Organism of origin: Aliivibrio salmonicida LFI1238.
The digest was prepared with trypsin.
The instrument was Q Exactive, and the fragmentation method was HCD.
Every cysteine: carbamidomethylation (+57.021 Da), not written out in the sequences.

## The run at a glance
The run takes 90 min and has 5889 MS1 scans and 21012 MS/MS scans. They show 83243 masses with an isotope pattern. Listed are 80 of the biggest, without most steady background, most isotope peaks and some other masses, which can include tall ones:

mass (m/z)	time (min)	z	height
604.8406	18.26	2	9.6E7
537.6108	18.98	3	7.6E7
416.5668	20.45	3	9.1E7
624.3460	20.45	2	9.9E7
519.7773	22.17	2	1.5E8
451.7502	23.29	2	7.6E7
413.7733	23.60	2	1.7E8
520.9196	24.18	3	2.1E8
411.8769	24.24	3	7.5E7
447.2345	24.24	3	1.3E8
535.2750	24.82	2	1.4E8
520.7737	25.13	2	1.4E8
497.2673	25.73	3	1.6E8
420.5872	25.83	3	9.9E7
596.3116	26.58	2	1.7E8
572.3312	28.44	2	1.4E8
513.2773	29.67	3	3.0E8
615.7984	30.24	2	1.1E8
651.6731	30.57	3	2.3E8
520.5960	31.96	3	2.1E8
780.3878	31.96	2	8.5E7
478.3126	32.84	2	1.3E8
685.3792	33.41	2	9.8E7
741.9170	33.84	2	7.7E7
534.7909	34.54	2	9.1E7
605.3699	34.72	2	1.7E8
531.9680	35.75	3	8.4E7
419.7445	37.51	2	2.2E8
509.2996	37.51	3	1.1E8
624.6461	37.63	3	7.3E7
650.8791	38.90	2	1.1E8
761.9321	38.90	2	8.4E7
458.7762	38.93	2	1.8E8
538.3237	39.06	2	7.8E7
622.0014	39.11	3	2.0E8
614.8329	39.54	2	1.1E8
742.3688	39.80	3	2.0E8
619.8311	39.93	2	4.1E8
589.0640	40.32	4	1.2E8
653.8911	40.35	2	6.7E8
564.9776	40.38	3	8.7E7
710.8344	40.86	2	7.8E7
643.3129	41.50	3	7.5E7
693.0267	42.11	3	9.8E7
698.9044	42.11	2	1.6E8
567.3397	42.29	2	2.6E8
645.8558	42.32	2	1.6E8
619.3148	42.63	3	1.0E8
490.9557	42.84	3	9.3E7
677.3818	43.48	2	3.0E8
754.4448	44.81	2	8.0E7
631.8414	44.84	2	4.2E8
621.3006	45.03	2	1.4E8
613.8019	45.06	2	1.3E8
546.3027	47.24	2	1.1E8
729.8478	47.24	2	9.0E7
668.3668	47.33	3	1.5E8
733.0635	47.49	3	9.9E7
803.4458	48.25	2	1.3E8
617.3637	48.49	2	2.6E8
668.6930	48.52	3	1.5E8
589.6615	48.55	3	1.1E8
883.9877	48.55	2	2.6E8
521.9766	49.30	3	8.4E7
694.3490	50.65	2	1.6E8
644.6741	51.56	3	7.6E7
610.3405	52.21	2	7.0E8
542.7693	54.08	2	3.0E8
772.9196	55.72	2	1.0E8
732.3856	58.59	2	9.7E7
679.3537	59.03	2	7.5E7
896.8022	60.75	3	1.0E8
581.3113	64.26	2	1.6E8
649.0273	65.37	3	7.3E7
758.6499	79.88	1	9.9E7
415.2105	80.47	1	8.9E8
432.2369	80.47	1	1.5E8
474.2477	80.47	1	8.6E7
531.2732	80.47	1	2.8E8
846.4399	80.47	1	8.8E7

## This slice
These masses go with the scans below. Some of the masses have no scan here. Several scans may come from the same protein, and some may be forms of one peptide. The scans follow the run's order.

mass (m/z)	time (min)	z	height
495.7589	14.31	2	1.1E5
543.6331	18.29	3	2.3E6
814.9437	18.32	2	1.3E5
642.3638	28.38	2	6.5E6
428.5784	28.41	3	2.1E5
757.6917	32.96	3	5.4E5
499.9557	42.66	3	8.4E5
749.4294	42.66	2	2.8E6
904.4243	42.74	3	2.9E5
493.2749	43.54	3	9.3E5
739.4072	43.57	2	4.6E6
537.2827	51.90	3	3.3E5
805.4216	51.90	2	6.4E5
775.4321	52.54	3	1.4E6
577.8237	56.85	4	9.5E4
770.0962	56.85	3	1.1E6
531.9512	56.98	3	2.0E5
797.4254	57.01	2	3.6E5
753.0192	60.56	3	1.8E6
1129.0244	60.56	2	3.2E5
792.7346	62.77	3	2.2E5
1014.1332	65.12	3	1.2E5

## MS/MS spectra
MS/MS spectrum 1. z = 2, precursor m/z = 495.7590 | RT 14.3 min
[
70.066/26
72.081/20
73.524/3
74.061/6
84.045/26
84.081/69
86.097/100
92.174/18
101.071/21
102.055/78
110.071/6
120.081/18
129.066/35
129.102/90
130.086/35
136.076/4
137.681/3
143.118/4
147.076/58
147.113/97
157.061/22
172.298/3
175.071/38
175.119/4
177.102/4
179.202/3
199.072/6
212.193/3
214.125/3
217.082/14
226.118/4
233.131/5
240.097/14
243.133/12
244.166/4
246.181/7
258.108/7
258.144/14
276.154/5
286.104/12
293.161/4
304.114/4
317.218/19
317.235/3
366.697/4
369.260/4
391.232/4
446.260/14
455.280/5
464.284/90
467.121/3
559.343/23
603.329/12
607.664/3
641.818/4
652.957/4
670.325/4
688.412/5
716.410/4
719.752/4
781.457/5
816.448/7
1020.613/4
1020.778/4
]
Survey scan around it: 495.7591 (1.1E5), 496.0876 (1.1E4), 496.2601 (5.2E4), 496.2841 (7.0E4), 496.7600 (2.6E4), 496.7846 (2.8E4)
Assignment: SSEQLEAVK, confident
From: Phosphoenolpyruvate-protein phosphotransferase (ptsI, B6EJR1)
Ion assignments: 147.113 (y_1), 246.181 (y_2), 317.218 (y_3), 446.260 (y_4), 559.343 (y_5), 816.448 (y_7), 175.071 (b_2), 304.114 (b_3), 129.102 (y_1-H2O), 130.086 (y_1-NH3), 157.061 (b_2-H2O), 286.104 (b_3-H2O), 147.076 (a_2), 72.081 (immonium V), 84.045 (immonium E-H2O), 84.081 (immonium K-NH3), 86.097 (immonium L/I), 101.071 (immonium Q), 102.055 (immonium E)

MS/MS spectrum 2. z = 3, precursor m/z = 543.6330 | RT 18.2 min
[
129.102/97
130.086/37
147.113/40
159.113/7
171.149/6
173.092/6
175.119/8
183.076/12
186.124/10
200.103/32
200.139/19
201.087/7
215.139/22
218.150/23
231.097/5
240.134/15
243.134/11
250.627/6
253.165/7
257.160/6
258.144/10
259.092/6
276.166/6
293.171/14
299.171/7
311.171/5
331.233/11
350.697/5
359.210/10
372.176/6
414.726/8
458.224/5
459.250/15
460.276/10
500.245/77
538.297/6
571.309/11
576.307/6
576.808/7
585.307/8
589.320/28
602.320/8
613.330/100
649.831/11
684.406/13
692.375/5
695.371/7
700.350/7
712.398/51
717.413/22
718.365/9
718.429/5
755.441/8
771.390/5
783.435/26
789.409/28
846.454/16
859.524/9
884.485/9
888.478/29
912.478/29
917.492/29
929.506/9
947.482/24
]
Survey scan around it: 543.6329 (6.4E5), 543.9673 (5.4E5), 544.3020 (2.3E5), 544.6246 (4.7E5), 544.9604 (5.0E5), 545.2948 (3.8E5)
Assignment: IRDDLVAEKEELAK, confident
From: Phosphoenolpyruvate-protein phosphotransferase (ptsI, B6EJR1)
Ion assignments: 147.113 (y_1), 218.150 (y_2), 331.233 (y_3), 460.276 (y_4), 589.320 (y_5), 717.413 (y_6), 359.210 (y_6++), 846.454 (y_7), 917.492 (y_8), 459.250 (y_8++), 500.245 (b_4), 250.627 (b_4++), 613.330 (b_5), 712.398 (b_6), 783.435 (b_7), 912.478 (b_8), 585.307 (b_10++), 649.831 (b_11++), 129.102 (y_1-H2O), 130.086 (y_1-NH3), 200.139 (y_2-H2O), 571.309 (y_5-H2O), 350.697 (y_6-NH3++), 414.726 (y_7-H2O++), 253.165 (b_2-NH3), 695.371 (b_6-NH3), 576.307 (b_10-H2O++), 684.406 (a_6), 755.441 (a_7), 884.485 (a_8), 173.092 (internal-AE-CO), 183.076 (internal-AE-H2O), 201.087 (internal-AE), 215.139 (internal-EL-CO), 231.097 (internal-EE-CO), 240.134 (internal-EK-H2O), 243.134 (internal-EL), 258.144 (internal-EK), 259.092 (internal-EE), 372.176 (internal-EEL), 458.224 (internal-AEKE), 576.808 (b_10-H2O++ isotope)

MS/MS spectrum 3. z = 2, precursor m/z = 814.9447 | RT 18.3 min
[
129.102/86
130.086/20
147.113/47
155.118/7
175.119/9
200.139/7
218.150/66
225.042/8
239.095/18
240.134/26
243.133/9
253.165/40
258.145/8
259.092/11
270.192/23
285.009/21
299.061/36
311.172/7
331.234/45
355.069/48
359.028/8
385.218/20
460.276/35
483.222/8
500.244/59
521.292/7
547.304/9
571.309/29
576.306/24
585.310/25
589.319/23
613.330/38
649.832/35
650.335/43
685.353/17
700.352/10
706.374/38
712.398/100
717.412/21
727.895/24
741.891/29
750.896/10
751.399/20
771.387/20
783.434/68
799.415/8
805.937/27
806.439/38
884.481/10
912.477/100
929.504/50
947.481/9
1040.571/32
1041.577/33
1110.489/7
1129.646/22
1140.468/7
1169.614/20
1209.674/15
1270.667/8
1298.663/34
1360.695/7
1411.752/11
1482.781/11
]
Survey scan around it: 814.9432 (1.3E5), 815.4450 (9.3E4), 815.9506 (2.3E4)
Same neutral mass as scan 2, in a different charge state and at about the same time. The peaks in common include scan 2's b_10++, b_11++, y_1, y_2, y_3, y_4, y_5 and y_6.
Assignment: IRDDLVAEKEELAK, confident
From: Phosphoenolpyruvate-protein phosphotransferase (ptsI, B6EJR1)
Ion assignments: 147.113 (y_1), 218.150 (y_2), 331.234 (y_3), 460.276 (y_4), 589.319 (y_5), 717.412 (y_6), 1129.646 (y_10), 270.192 (b_2), 385.218 (b_3), 500.244 (b_4), 613.330 (b_5), 712.398 (b_6), 783.434 (b_7), 912.477 (b_8), 1040.571 (b_9), 1169.614 (b_10), 585.310 (b_10++), 1298.663 (b_11), 649.832 (b_11++), 1411.752 (b_12), 706.374 (b_12++), 1482.781 (b_13), 741.891 (b_13++), 129.102 (y_1-H2O), 130.086 (y_1-NH3), 200.139 (y_2-H2O), 571.309 (y_5-H2O), 253.165 (b_2-NH3), 483.222 (b_4-NH3), 576.306 (b_10-H2O++), 884.481 (a_8), 1270.667 (a_11), 805.937 (precursor-H2O++), 806.439 (precursor-NH3++), 240.134 (internal-EK-H2O), 243.133 (internal-EL), 258.145 (internal-EK), 259.092 (internal-EE), 650.335 (b_11++ isotope), 1041.577 (b_9 isotope)

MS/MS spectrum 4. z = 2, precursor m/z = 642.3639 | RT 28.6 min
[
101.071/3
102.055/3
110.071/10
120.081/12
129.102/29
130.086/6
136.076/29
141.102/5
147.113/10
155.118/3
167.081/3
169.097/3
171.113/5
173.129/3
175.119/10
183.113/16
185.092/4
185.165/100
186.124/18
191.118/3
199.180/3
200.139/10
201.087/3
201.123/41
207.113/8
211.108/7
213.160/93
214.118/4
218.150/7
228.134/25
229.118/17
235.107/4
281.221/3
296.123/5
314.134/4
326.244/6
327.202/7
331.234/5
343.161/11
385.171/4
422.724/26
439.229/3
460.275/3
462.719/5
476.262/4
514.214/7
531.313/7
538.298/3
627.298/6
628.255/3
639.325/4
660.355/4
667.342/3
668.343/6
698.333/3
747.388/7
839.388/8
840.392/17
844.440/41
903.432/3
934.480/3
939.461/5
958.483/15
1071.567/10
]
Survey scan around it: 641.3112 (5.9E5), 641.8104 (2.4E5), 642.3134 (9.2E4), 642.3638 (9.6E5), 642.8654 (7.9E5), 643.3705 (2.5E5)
Assignment: IVINPSEAELAK, confident
From: Phosphoenolpyruvate-protein phosphotransferase (ptsI, B6EJR1)
Ion assignments: 147.113 (y_1), 218.150 (y_2), 331.234 (y_3), 460.275 (y_4), 531.313 (y_5), 660.355 (y_6), 747.388 (y_7), 844.440 (y_8), 422.724 (y_8++), 958.483 (y_9), 1071.567 (y_10), 213.160 (b_2), 326.244 (b_3), 129.102 (y_1-H2O), 130.086 (y_1-NH3), 200.139 (y_2-H2O), 201.123 (y_2-NH3), 185.165 (a_2), 167.081 (internal-PS-H2O), 185.092 (internal-PS), 201.087 (internal-EA), 228.134 (internal-IN), 296.123 (internal-PSE-H2O), 314.134 (internal-PSE), 327.202 (internal-VIN), 385.171 (internal-PSEA), 514.214 (internal-PSEAE), 627.298 (internal-PSEAEL), 102.055 (immonium E)
Likely also present: DLNVGDEVYTR (2+, m/z 640.81): 175.119 (y_1), 229.118 (b_2), 343.161 (b_3), 439.229 (y_3), 538.298 (y_4), 667.342 (y_5), 839.388 (y_7)

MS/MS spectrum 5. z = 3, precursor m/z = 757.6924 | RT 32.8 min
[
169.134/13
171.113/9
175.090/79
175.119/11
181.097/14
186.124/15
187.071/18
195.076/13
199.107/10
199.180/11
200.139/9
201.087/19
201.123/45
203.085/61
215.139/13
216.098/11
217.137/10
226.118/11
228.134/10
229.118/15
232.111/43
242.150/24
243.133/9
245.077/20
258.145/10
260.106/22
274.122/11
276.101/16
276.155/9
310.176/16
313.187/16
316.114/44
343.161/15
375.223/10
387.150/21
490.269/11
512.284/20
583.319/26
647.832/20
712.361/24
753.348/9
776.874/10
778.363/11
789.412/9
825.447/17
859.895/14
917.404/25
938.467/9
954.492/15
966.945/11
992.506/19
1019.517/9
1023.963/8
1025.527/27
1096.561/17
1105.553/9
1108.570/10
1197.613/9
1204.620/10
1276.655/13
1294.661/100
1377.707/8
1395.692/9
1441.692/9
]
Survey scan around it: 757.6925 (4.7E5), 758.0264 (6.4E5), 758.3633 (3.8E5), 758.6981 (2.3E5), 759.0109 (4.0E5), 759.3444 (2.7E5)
Assignment: AMADEALQM[+15.9949]PTAAEIEAHVEK, confident
From: Phosphoenolpyruvate-protein phosphotransferase (ptsI, B6EJR1)
Ion assignments: 276.155 (y_2), 375.223 (y_3), 512.284 (y_4), 583.319 (y_5), 712.361 (y_6), 825.447 (y_7), 954.492 (y_8), 1025.527 (y_9), 1096.561 (y_10), 1197.613 (y_11), 1294.661 (y_12), 647.832 (y_12++), 1441.692 (y_13), 203.085 (b_2), 274.122 (b_3), 258.145 (y_2-H2O), 1276.655 (y_12-H2O), 1377.707 (y_13-CH4SO), 776.874 (y_14-NH3++), 175.090 (a_2), 171.113 (internal-PT-CO), 181.097 (internal-PT-H2O), 187.071 (internal-AD), 199.107 (internal-PT), 201.087 (internal-EA), 201.123 (internal-VE-CO), 215.139 (internal-EI-CO), 229.118 (internal-VE), 242.150 (internal-LQ), 243.133 (internal-EI), 245.077 (internal-DE), 276.101 (internal-QM[+15.9949]), 313.187 (internal-ALQ), 316.114 (internal-ADE), 387.150 (internal-ADEA)

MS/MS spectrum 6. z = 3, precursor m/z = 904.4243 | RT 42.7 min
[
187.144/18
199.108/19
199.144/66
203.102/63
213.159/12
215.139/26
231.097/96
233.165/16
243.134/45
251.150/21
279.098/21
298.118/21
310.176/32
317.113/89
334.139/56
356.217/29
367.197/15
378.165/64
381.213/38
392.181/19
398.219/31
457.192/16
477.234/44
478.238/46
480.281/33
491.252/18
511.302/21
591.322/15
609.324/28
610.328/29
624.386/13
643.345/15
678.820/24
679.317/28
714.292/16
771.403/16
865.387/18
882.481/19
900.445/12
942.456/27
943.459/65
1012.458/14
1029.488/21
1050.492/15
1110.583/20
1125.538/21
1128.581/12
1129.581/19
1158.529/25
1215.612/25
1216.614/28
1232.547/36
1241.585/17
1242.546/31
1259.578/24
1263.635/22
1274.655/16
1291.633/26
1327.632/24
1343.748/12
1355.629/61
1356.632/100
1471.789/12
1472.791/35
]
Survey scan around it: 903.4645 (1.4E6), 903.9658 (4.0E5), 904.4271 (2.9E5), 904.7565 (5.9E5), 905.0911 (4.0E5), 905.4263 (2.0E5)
Assignment: TEFLFM[+15.9949]DRDALPTEEEQYVAYK, confident
From: Phosphoenolpyruvate-protein phosphotransferase (ptsI, B6EJR1)
Ion assignments: 310.176 (y_2), 381.213 (y_3), 480.281 (y_4), 643.345 (y_5), 771.403 (y_6), 900.445 (y_7), 1029.488 (y_8), 1158.529 (y_9), 1259.578 (y_10), 1356.632 (y_11), 678.820 (y_11++), 231.097 (b_2), 378.165 (b_3), 491.252 (b_4), 1242.546 (b_10), 1355.629 (b_11), 1012.458 (y_8-NH3), 1291.633 (b_11-CH4SO), 203.102 (a_2), 1327.632 (a_11), 457.192 (internal-PTEE), 714.292 (internal-PTEEEQ), 679.317 (y_11++ isotope)

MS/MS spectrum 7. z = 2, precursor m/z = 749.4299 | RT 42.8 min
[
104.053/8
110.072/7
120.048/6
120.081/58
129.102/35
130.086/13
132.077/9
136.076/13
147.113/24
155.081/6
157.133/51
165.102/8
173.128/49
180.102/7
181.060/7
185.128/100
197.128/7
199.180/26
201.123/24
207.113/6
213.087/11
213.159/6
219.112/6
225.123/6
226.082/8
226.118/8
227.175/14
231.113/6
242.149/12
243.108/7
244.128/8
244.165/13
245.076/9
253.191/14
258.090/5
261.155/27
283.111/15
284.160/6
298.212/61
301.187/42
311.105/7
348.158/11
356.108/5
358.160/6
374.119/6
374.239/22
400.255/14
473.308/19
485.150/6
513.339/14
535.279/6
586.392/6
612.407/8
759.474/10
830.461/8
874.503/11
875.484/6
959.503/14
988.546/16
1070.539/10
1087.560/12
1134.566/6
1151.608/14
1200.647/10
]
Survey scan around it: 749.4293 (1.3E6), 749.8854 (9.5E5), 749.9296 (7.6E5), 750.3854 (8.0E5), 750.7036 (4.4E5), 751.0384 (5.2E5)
Assignment: ALLLQEDEIVLNK, confident
From: Phosphoenolpyruvate-protein phosphotransferase (ptsI, B6EJR1)
Ion assignments: 147.113 (y_1), 261.155 (y_2), 374.239 (y_3), 473.308 (y_4), 586.392 (y_5), 830.461 (y_7), 959.503 (y_8), 1087.560 (y_9), 1200.647 (y_10), 185.128 (b_2), 298.212 (b_3), 129.102 (y_1-H2O), 130.086 (y_1-NH3), 244.128 (y_2-NH3), 1070.539 (y_9-NH3), 535.279 (y_9-H2O++), 157.133 (a_2), 356.108 (internal-EDE-H2O), 358.160 (internal-DEI), 374.119 (internal-EDE)

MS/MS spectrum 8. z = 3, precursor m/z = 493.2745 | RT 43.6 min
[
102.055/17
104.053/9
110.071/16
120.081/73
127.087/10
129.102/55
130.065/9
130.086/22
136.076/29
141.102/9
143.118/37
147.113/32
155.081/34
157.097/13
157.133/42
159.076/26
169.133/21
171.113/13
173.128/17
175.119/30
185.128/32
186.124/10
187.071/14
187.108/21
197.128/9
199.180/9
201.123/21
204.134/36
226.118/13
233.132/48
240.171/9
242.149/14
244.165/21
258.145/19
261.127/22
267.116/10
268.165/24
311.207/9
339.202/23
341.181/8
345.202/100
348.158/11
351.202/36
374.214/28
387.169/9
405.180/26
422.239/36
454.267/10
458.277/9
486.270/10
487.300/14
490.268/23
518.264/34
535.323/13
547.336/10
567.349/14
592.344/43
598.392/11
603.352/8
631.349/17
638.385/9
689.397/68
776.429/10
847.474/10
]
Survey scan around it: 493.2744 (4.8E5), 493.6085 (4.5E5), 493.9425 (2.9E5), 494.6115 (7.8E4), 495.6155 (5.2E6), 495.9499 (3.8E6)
Assignment: M[+15.9949]ISGILASPGIAFGK, confident
From: Phosphoenolpyruvate-protein phosphotransferase (ptsI, B6EJR1)
Ion assignments: 147.113 (y_1), 204.134 (y_2), 351.202 (y_3), 422.239 (y_4), 535.323 (y_5), 268.165 (y_5++), 592.344 (y_6), 689.397 (y_7), 345.202 (y_7++), 776.429 (y_8), 847.474 (y_9), 261.127 (b_2), 348.158 (b_3), 405.180 (b_4), 518.264 (b_5), 631.349 (b_6), 129.102 (y_1-H2O), 130.086 (y_1-NH3), 186.124 (y_2-H2O), 187.108 (y_2-NH3), 197.128 (b_2-CH4SO), 341.181 (b_4-CH4SO), 387.169 (b_4-H2O), 454.267 (b_5-CH4SO), 567.349 (b_6-CH4SO), 638.385 (b_7-CH4SO), 233.132 (a_2), 490.268 (a_5), 603.352 (a_6), 127.087 (internal-PG-CO), 143.118 (internal-GI-CO), 155.081 (internal-PG), 157.133 (internal-LA-CO), 159.076 (internal-AS), 171.113 (internal-GI), 173.128 (internal-IS-CO), 185.128 (internal-LA), 201.123 (internal-IS), 242.149 (internal-GIA), 258.145 (internal-ISG), 339.202 (internal-PGIA), 486.270 (internal-PGIAF), 104.053 (immonium M), 120.081 (immonium F)

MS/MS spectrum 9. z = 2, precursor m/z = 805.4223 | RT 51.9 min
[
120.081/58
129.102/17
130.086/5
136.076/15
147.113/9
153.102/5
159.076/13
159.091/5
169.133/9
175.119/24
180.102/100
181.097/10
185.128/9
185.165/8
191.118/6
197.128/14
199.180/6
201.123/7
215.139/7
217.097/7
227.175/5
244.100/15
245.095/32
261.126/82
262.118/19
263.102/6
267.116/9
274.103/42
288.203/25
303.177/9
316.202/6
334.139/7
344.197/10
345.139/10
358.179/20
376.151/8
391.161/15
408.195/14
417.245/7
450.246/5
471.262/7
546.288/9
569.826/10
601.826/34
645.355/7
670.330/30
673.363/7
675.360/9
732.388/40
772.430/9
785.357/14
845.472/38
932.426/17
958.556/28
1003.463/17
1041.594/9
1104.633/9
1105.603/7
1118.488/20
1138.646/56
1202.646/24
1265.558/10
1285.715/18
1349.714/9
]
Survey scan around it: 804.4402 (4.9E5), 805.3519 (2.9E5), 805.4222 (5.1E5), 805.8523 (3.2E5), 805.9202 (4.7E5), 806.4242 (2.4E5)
Assignment: IM[+15.9949]FPM[+15.9949]IISVEEIR, confident
From: Phosphoenolpyruvate-protein phosphotransferase (ptsI, B6EJR1)
Ion assignments: 175.119 (y_1), 288.203 (y_2), 417.245 (y_3), 546.288 (y_4), 645.355 (y_5), 732.388 (y_6), 845.472 (y_7), 958.556 (y_8), 1202.646 (y_10), 601.826 (y_10++), 1349.714 (y_11), 675.360 (y_11++), 261.126 (b_2), 408.195 (b_3), 1041.594 (y_9-CH4SO), 1138.646 (y_10-CH4SO), 569.826 (y_10-CH4SO++), 1285.715 (y_11-CH4SO), 197.128 (b_2-CH4SO), 344.197 (b_3-CH4SO), 358.179 (internal-PM[+15.9949]I), 471.262 (internal-PM[+15.9949]II), 120.081 (immonium F)
Likely also present: TGDAFDAFDGYFGAR (2+, m/z 805.35): 159.076 (b_2), 274.103 (b_3), 303.177 (y_3), 345.139 (b_4), 450.246 (y_4), 670.330 (y_6), 785.357 (y_7), 932.426 (y_8), 1003.463 (y_9), 1118.488 (y_10), 1265.558 (y_11)

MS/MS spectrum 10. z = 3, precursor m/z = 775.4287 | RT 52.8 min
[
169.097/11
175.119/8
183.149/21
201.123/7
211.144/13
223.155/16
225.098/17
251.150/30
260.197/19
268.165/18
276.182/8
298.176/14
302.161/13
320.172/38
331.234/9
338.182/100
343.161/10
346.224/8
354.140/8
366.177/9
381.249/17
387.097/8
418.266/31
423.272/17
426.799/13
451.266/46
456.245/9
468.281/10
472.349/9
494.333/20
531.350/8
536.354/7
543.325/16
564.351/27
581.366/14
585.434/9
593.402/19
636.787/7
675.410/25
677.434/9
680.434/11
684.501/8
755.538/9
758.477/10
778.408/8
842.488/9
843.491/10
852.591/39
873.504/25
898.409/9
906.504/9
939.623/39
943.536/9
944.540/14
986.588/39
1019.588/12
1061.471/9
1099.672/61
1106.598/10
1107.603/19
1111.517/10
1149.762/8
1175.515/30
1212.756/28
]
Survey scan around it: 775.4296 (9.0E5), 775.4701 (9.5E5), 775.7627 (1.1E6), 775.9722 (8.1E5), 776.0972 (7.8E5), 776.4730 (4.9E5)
Assignment: GNEM[+15.9949]ISHLYNPLSPAVLLVIK, confident
From: Phosphoenolpyruvate-protein phosphotransferase (ptsI, B6EJR1)
Ion assignments: 260.197 (y_2), 472.349 (y_4), 585.434 (y_5), 684.501 (y_6), 755.538 (y_7), 852.591 (y_8), 426.799 (y_8++), 939.623 (y_9), 1149.762 (y_11), 898.409 (b_8), 1061.471 (b_9), 1175.515 (b_10), 636.787 (b_11++), 1111.517 (b_10-CH4SO), 268.165 (internal-PAV), 298.176 (internal-PLS), 320.172 (internal-ISH-H2O), 338.182 (internal-ISH), 381.249 (internal-PAVL), 451.266 (internal-ISHL), 494.333 (internal-PAVLL), 593.402 (internal-PAVLLV)
Likely also present: LASGLYTWLPTGLR (2+, m/z 774.43): 175.119 (y_1), 543.325 (y_5), 842.488 (y_7), 943.536 (y_8), 1106.598 (y_9)

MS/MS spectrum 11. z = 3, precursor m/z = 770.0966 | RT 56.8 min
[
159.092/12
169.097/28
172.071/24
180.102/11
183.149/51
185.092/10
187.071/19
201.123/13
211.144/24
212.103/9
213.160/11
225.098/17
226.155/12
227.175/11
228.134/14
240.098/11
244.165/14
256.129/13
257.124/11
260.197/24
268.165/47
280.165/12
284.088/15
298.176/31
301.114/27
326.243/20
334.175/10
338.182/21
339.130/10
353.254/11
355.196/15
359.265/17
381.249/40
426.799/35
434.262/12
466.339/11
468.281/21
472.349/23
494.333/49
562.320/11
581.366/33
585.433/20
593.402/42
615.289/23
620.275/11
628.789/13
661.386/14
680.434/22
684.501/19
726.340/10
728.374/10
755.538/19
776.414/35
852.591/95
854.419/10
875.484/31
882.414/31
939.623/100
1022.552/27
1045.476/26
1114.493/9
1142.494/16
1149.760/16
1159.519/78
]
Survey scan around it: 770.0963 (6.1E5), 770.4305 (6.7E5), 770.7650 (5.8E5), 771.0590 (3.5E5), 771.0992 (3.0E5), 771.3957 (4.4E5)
Against scan 10, this peptide measures about 16.00 Da lighter. Shared peaks include scan 10's y_4, y_5, y_6, y_7, y_8, y_8++, y_9 and y_11. Shifted by that mass, divided by the ion's charge: scan 10's b_8 to 882.414, b_9 to 1045.476, b_10 to 1159.519, b_11++ to 628.789.
Assignment: GNEMISHLYNPLSPAVLLVIK, confident
From: Phosphoenolpyruvate-protein phosphotransferase (ptsI, B6EJR1)
Ion assignments: 260.197 (y_2), 359.265 (y_3), 472.349 (y_4), 585.433 (y_5), 684.501 (y_6), 755.538 (y_7), 852.591 (y_8), 426.799 (y_8++), 939.623 (y_9), 1149.760 (y_11), 172.071 (b_2), 301.114 (b_3), 882.414 (b_8), 1045.476 (b_9), 1159.519 (b_10), 628.789 (b_11++), 284.088 (b_3-NH3), 1142.494 (b_10-NH3), 620.275 (b_11-NH3++), 854.419 (a_8), 169.097 (internal-PA), 183.149 (internal-PL-CO), 185.092 (internal-SP), 201.123 (internal-IS), 211.144 (internal-PL), 212.103 (internal-NP), 213.160 (internal-VL), 225.098 (internal-SH), 227.175 (internal-LL), 256.129 (internal-SPA), 268.165 (internal-PAV), 280.165 (internal-PLS-H2O), 298.176 (internal-PLS), 326.243 (internal-VLL), 338.182 (internal-ISH), 355.196 (internal-SPAV), 381.249 (internal-PAVL), 494.333 (internal-PAVLL), 593.402 (internal-PAVLLV)

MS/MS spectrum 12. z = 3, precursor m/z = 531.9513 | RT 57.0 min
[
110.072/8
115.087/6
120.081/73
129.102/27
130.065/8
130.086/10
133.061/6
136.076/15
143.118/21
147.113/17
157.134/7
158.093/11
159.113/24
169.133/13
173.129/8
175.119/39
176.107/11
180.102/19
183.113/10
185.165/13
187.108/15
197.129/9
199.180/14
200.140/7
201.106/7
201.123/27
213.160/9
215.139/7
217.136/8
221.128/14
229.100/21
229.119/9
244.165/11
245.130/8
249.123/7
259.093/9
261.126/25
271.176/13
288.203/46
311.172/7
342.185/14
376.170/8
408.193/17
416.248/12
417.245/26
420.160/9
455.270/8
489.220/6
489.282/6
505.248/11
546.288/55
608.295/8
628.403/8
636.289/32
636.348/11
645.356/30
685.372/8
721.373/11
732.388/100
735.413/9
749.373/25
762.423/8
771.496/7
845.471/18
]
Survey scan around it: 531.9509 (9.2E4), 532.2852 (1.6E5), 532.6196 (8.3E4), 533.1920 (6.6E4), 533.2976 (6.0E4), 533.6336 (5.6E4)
Compared with scan 9, this peptide measures about 16.00 Da lighter. The peaks in common include scan 9's b_3, y_1, y_2, y_3, y_4, y_5, y_6 and y_7.
Assignment: IM[+15.9949]FPMIISVEEIR, confident
From: Phosphoenolpyruvate-protein phosphotransferase (ptsI, B6EJR1)
Ion assignments: 175.119 (y_1), 288.203 (y_2), 417.245 (y_3), 546.288 (y_4), 645.356 (y_5), 732.388 (y_6), 845.471 (y_7), 261.126 (b_2), 408.193 (b_3), 505.248 (b_4), 636.289 (b_5), 749.373 (b_6), 158.093 (y_1-NH3), 271.176 (y_2-NH3), 197.129 (b_2-CH4SO), 685.372 (b_6-CH4SO), 608.295 (a_5), 721.373 (a_6), 159.113 (internal-SV-CO), 173.129 (internal-IS-CO), 183.113 (internal-IS-H2O), 187.108 (internal-SV), 201.106 (internal-PM-CO), 201.123 (internal-IS), 229.100 (internal-PM), 229.119 (internal-VE), 245.130 (internal-FP), 259.093 (internal-EE), 342.185 (internal-PMI), 376.170 (internal-FPM), 455.270 (internal-PMII), 120.081 (immonium F)

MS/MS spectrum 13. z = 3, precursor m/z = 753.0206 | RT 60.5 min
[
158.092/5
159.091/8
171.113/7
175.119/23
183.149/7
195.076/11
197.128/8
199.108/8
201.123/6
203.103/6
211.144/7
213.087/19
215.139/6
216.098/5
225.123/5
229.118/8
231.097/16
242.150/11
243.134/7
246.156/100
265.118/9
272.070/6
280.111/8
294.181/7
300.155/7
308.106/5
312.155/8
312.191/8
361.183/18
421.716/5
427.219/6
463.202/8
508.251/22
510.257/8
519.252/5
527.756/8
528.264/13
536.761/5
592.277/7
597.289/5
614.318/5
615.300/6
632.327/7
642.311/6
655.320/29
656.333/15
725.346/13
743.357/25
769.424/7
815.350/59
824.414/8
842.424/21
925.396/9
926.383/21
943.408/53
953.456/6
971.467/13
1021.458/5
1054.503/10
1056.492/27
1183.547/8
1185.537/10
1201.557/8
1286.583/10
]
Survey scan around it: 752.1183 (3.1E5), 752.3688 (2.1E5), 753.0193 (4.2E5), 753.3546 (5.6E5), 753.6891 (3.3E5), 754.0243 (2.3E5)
Assignment: TPISESQVETEIQCFFDAR, confident
From: Phosphoenolpyruvate-protein phosphotransferase (ptsI, B6EJR1)
Ion assignments: 175.119 (y_1), 246.156 (y_2), 361.183 (y_3), 508.251 (y_4), 655.320 (y_5), 815.350 (y_6), 943.408 (y_7), 1056.492 (y_8), 1185.537 (y_9), 1286.583 (y_10), 199.108 (b_2), 312.191 (b_3), 528.264 (b_5), 615.300 (b_6), 743.357 (b_7), 842.424 (b_8), 971.467 (b_9), 1201.557 (b_11), 158.092 (y_1-NH3), 925.396 (y_7-H2O), 926.383 (y_7-NH3), 463.202 (y_7-H2O++), 1021.458 (y_17-NH3++), 294.181 (b_3-H2O), 510.257 (b_5-H2O), 597.289 (b_6-H2O), 725.346 (b_7-H2O), 824.414 (b_8-H2O), 953.456 (b_9-H2O), 1054.503 (b_10-H2O), 1183.547 (b_11-H2O), 171.113 (a_2), 183.149 (internal-PI-CO), 201.123 (internal-IS), 203.103 (internal-ET-CO), 211.144 (internal-PI), 213.087 (internal-ET-H2O), 215.139 (internal-EI-CO), 216.098 (internal-SQ), 225.123 (internal-EI-H2O), 229.118 (internal-VE), 231.097 (internal-ET), 242.150 (internal-IQ), 243.134 (internal-EI), 280.111 (internal-CF-CO), 308.106 (internal-CF), 427.219 (internal-PISE), 642.311 (internal-PISESQ)

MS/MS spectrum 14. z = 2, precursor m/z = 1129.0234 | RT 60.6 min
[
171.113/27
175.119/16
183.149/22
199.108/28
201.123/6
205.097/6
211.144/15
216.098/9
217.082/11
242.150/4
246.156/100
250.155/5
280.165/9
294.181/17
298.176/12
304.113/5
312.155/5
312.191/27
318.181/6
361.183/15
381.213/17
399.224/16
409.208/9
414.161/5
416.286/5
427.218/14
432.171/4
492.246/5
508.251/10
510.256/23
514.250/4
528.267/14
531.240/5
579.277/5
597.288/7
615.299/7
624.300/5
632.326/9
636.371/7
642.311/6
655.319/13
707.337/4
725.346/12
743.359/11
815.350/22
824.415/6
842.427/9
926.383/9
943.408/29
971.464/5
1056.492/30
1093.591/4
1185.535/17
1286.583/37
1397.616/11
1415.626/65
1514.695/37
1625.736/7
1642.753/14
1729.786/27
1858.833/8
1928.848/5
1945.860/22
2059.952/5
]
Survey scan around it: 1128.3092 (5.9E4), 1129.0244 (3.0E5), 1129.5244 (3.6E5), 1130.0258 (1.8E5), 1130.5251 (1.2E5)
The same neutral mass as scan 13, at another charge and at about the same time. Recurring here: that scan's y_3, y_4, y_5, y_6, y_7, y_8, y_9 and y_10.
Assignment: TPISESQVETEIQCFFDAR, confident
From: Phosphoenolpyruvate-protein phosphotransferase (ptsI, B6EJR1)
Ion assignments: 175.119 (y_1), 246.156 (y_2), 361.183 (y_3), 508.251 (y_4), 655.319 (y_5), 815.350 (y_6), 943.408 (y_7), 1056.492 (y_8), 1185.535 (y_9), 1286.583 (y_10), 1415.626 (y_11), 1514.695 (y_12), 1642.753 (y_13), 1729.786 (y_14), 1858.833 (y_15), 1945.860 (y_16), 199.108 (b_2), 312.191 (b_3), 399.224 (b_4), 528.267 (b_5), 615.299 (b_6), 743.359 (b_7), 842.427 (b_8), 971.464 (b_9), 926.383 (y_7-NH3), 1397.616 (y_11-H2O), 1625.736 (y_13-NH3), 1928.848 (y_16-NH3), 294.181 (b_3-H2O), 381.213 (b_4-H2O), 510.256 (b_5-H2O), 597.288 (b_6-H2O), 725.346 (b_7-H2O), 824.415 (b_8-H2O), 171.113 (a_2), 183.149 (internal-PI-CO), 201.123 (internal-IS), 211.144 (internal-PI), 216.098 (internal-SQ), 217.082 (internal-SE), 242.150 (internal-IQ), 280.165 (internal-PIS-H2O), 298.176 (internal-PIS), 304.113 (internal-SES), 427.218 (internal-PISE), 432.171 (internal-SESQ), 514.250 (internal-PISES), 642.311 (internal-PISESQ)
Likely also present: FGIASDALNFVFHGGSGSSEAEIQESIGYGVIK (3+, m/z 1129.56): 205.097 (b_2), 318.181 (b_3), 416.286 (y_4), 636.371 (y_6), 1093.591 (y_10)

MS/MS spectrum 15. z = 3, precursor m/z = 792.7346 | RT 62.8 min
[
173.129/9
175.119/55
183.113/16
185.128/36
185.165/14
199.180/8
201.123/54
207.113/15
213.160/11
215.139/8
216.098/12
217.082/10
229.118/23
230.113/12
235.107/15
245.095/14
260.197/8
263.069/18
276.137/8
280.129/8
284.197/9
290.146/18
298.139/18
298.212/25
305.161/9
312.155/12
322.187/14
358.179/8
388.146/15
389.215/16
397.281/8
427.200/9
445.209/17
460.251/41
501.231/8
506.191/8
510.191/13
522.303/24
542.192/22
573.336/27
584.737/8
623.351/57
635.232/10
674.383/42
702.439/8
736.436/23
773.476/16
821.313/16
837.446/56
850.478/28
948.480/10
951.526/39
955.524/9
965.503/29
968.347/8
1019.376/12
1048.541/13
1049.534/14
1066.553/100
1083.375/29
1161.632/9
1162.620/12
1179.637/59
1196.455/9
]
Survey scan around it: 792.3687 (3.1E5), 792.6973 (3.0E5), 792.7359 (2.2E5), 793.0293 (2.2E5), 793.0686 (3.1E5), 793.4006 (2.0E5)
Assignment: EVSFFSIGTNDLTQYTLAVDR, fairly confident
From: Phosphoenolpyruvate-protein phosphotransferase (ptsI, B6EJR1)
Ion assignments: 175.119 (y_1), 290.146 (y_2), 389.215 (y_3), 460.251 (y_4), 573.336 (y_5), 674.383 (y_6), 837.446 (y_7), 965.503 (y_8), 1066.553 (y_9), 1179.637 (y_10), 229.118 (b_2), 948.480 (y_8-NH3), 1048.541 (y_9-H2O), 1049.534 (y_9-NH3), 1161.632 (y_10-H2O), 1162.620 (y_10-NH3), 298.139 (b_3-H2O), 445.209 (b_4-H2O), 201.123 (a_2), 185.128 (internal-LA), 207.113 (internal-SF-CO), 215.139 (internal-LT), 216.098 (internal-TN), 230.113 (internal-TQ), 235.107 (internal-SF), 284.197 (internal-LAV), 388.146 (internal-GTND)
Likely also present: M[+15.9949]KDDEWM[+15.9949]DILDTNLTSIFR (3+, m/z 792.37): 276.137 (b_2), 322.187 (y_2), 506.191 (b_4), 522.303 (y_4), 623.351 (y_5), 635.232 (b_5), 736.436 (y_6), 821.313 (b_6), 850.478 (y_7), 951.526 (y_8), 968.347 (b_7), 1083.375 (b_8), 1196.455 (b_9)

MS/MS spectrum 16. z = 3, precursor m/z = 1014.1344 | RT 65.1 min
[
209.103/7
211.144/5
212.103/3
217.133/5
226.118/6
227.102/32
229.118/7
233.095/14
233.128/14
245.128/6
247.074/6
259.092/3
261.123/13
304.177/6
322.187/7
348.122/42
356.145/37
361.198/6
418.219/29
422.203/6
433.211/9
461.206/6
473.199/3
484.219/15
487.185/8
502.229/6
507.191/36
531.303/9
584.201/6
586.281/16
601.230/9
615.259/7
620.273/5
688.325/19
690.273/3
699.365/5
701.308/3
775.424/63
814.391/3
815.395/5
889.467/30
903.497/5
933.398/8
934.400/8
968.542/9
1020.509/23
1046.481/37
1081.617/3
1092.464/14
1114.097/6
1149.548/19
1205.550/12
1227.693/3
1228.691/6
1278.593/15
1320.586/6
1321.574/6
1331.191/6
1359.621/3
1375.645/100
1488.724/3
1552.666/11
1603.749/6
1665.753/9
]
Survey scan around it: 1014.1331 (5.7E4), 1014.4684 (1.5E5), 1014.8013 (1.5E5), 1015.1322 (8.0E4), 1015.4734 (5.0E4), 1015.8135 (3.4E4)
Assignment: TMDIGGDKDLPYMDLPEEMNPFLGWR, confident
From: Phosphoenolpyruvate-protein phosphotransferase (ptsI, B6EJR1)
Ion assignments: 361.198 (y_2), 418.219 (y_3), 531.303 (y_4), 775.424 (y_6), 889.467 (y_7), 1020.509 (y_8), 1149.548 (y_9), 1278.593 (y_10), 1375.645 (y_11), 688.325 (y_11++), 1488.724 (y_12), 1603.749 (y_13), 233.095 (b_2), 348.122 (b_3), 461.206 (b_4), 690.273 (b_7), 933.398 (b_9), 1046.481 (b_10), 1552.666 (b_14), 1665.753 (b_15), 433.211 (a_4), 211.144 (internal-LP), 212.103 (internal-NP), 217.133 (internal-PF-CO), 227.102 (internal-PE), 229.118 (internal-DI), 233.128 (internal-PY-CO), 245.128 (internal-PF), 247.074 (internal-MD), 259.092 (internal-EE), 261.123 (internal-PY), 356.145 (internal-PEE), 487.185 (internal-PEEM), 507.191 (internal-PYMD), 601.230 (internal-PEEMN), 620.273 (internal-PYMDL), 934.400 (b_9 isotope)

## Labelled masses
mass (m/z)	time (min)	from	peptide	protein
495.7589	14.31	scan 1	SSEQLEAVK	ptsI
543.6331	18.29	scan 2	IRDDLVAEKEELAK	ptsI
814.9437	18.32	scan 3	IRDDLVAEKEELAK	ptsI
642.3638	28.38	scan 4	IVINPSEAELAK	ptsI
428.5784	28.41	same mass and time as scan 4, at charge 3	IVINPSEAELAK	ptsI
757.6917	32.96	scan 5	AMADEALQM[+15.9949]PTAAEIEAHVEK	ptsI
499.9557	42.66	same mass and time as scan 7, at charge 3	ALLLQEDEIVLNK	ptsI
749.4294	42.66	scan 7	ALLLQEDEIVLNK	ptsI
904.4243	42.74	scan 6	TEFLFM[+15.9949]DRDALPTEEEQYVAYK	ptsI
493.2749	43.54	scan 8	M[+15.9949]ISGILASPGIAFGK	ptsI
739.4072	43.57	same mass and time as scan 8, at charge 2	M[+15.9949]ISGILASPGIAFGK	ptsI
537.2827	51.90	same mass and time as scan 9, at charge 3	IM[+15.9949]FPM[+15.9949]IISVEEIR	ptsI
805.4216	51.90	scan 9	IM[+15.9949]FPM[+15.9949]IISVEEIR	ptsI
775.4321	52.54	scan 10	GNEM[+15.9949]ISHLYNPLSPAVLLVIK	ptsI
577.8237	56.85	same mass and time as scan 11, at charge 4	GNEMISHLYNPLSPAVLLVIK	ptsI
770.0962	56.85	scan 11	GNEMISHLYNPLSPAVLLVIK	ptsI
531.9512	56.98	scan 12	IM[+15.9949]FPMIISVEEIR	ptsI
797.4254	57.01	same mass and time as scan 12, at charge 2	IM[+15.9949]FPMIISVEEIR	ptsI
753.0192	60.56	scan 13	TPISESQVETEIQCFFDAR	ptsI
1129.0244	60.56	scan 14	TPISESQVETEIQCFFDAR	ptsI
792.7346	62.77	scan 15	EVSFFSIGTNDLTQYTLAVDR	ptsI
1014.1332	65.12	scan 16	TMDIGGDKDLPYMDLPEEMNPFLGWR	ptsI

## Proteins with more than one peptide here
- Scans 1, 2, 3, 4, 5, 6, 7, 8, 9, 10, 11, 12, 13, 14, 15 and 16: 12 peptides of Phosphoenolpyruvate-protein phosphotransferase (ptsI, B6EJR1). These scans cover residues 1-47, 50-58, 227-238, 242-255, 297-318, 333-358, 388-400, 445-486 and 547-567 of its 574 residues.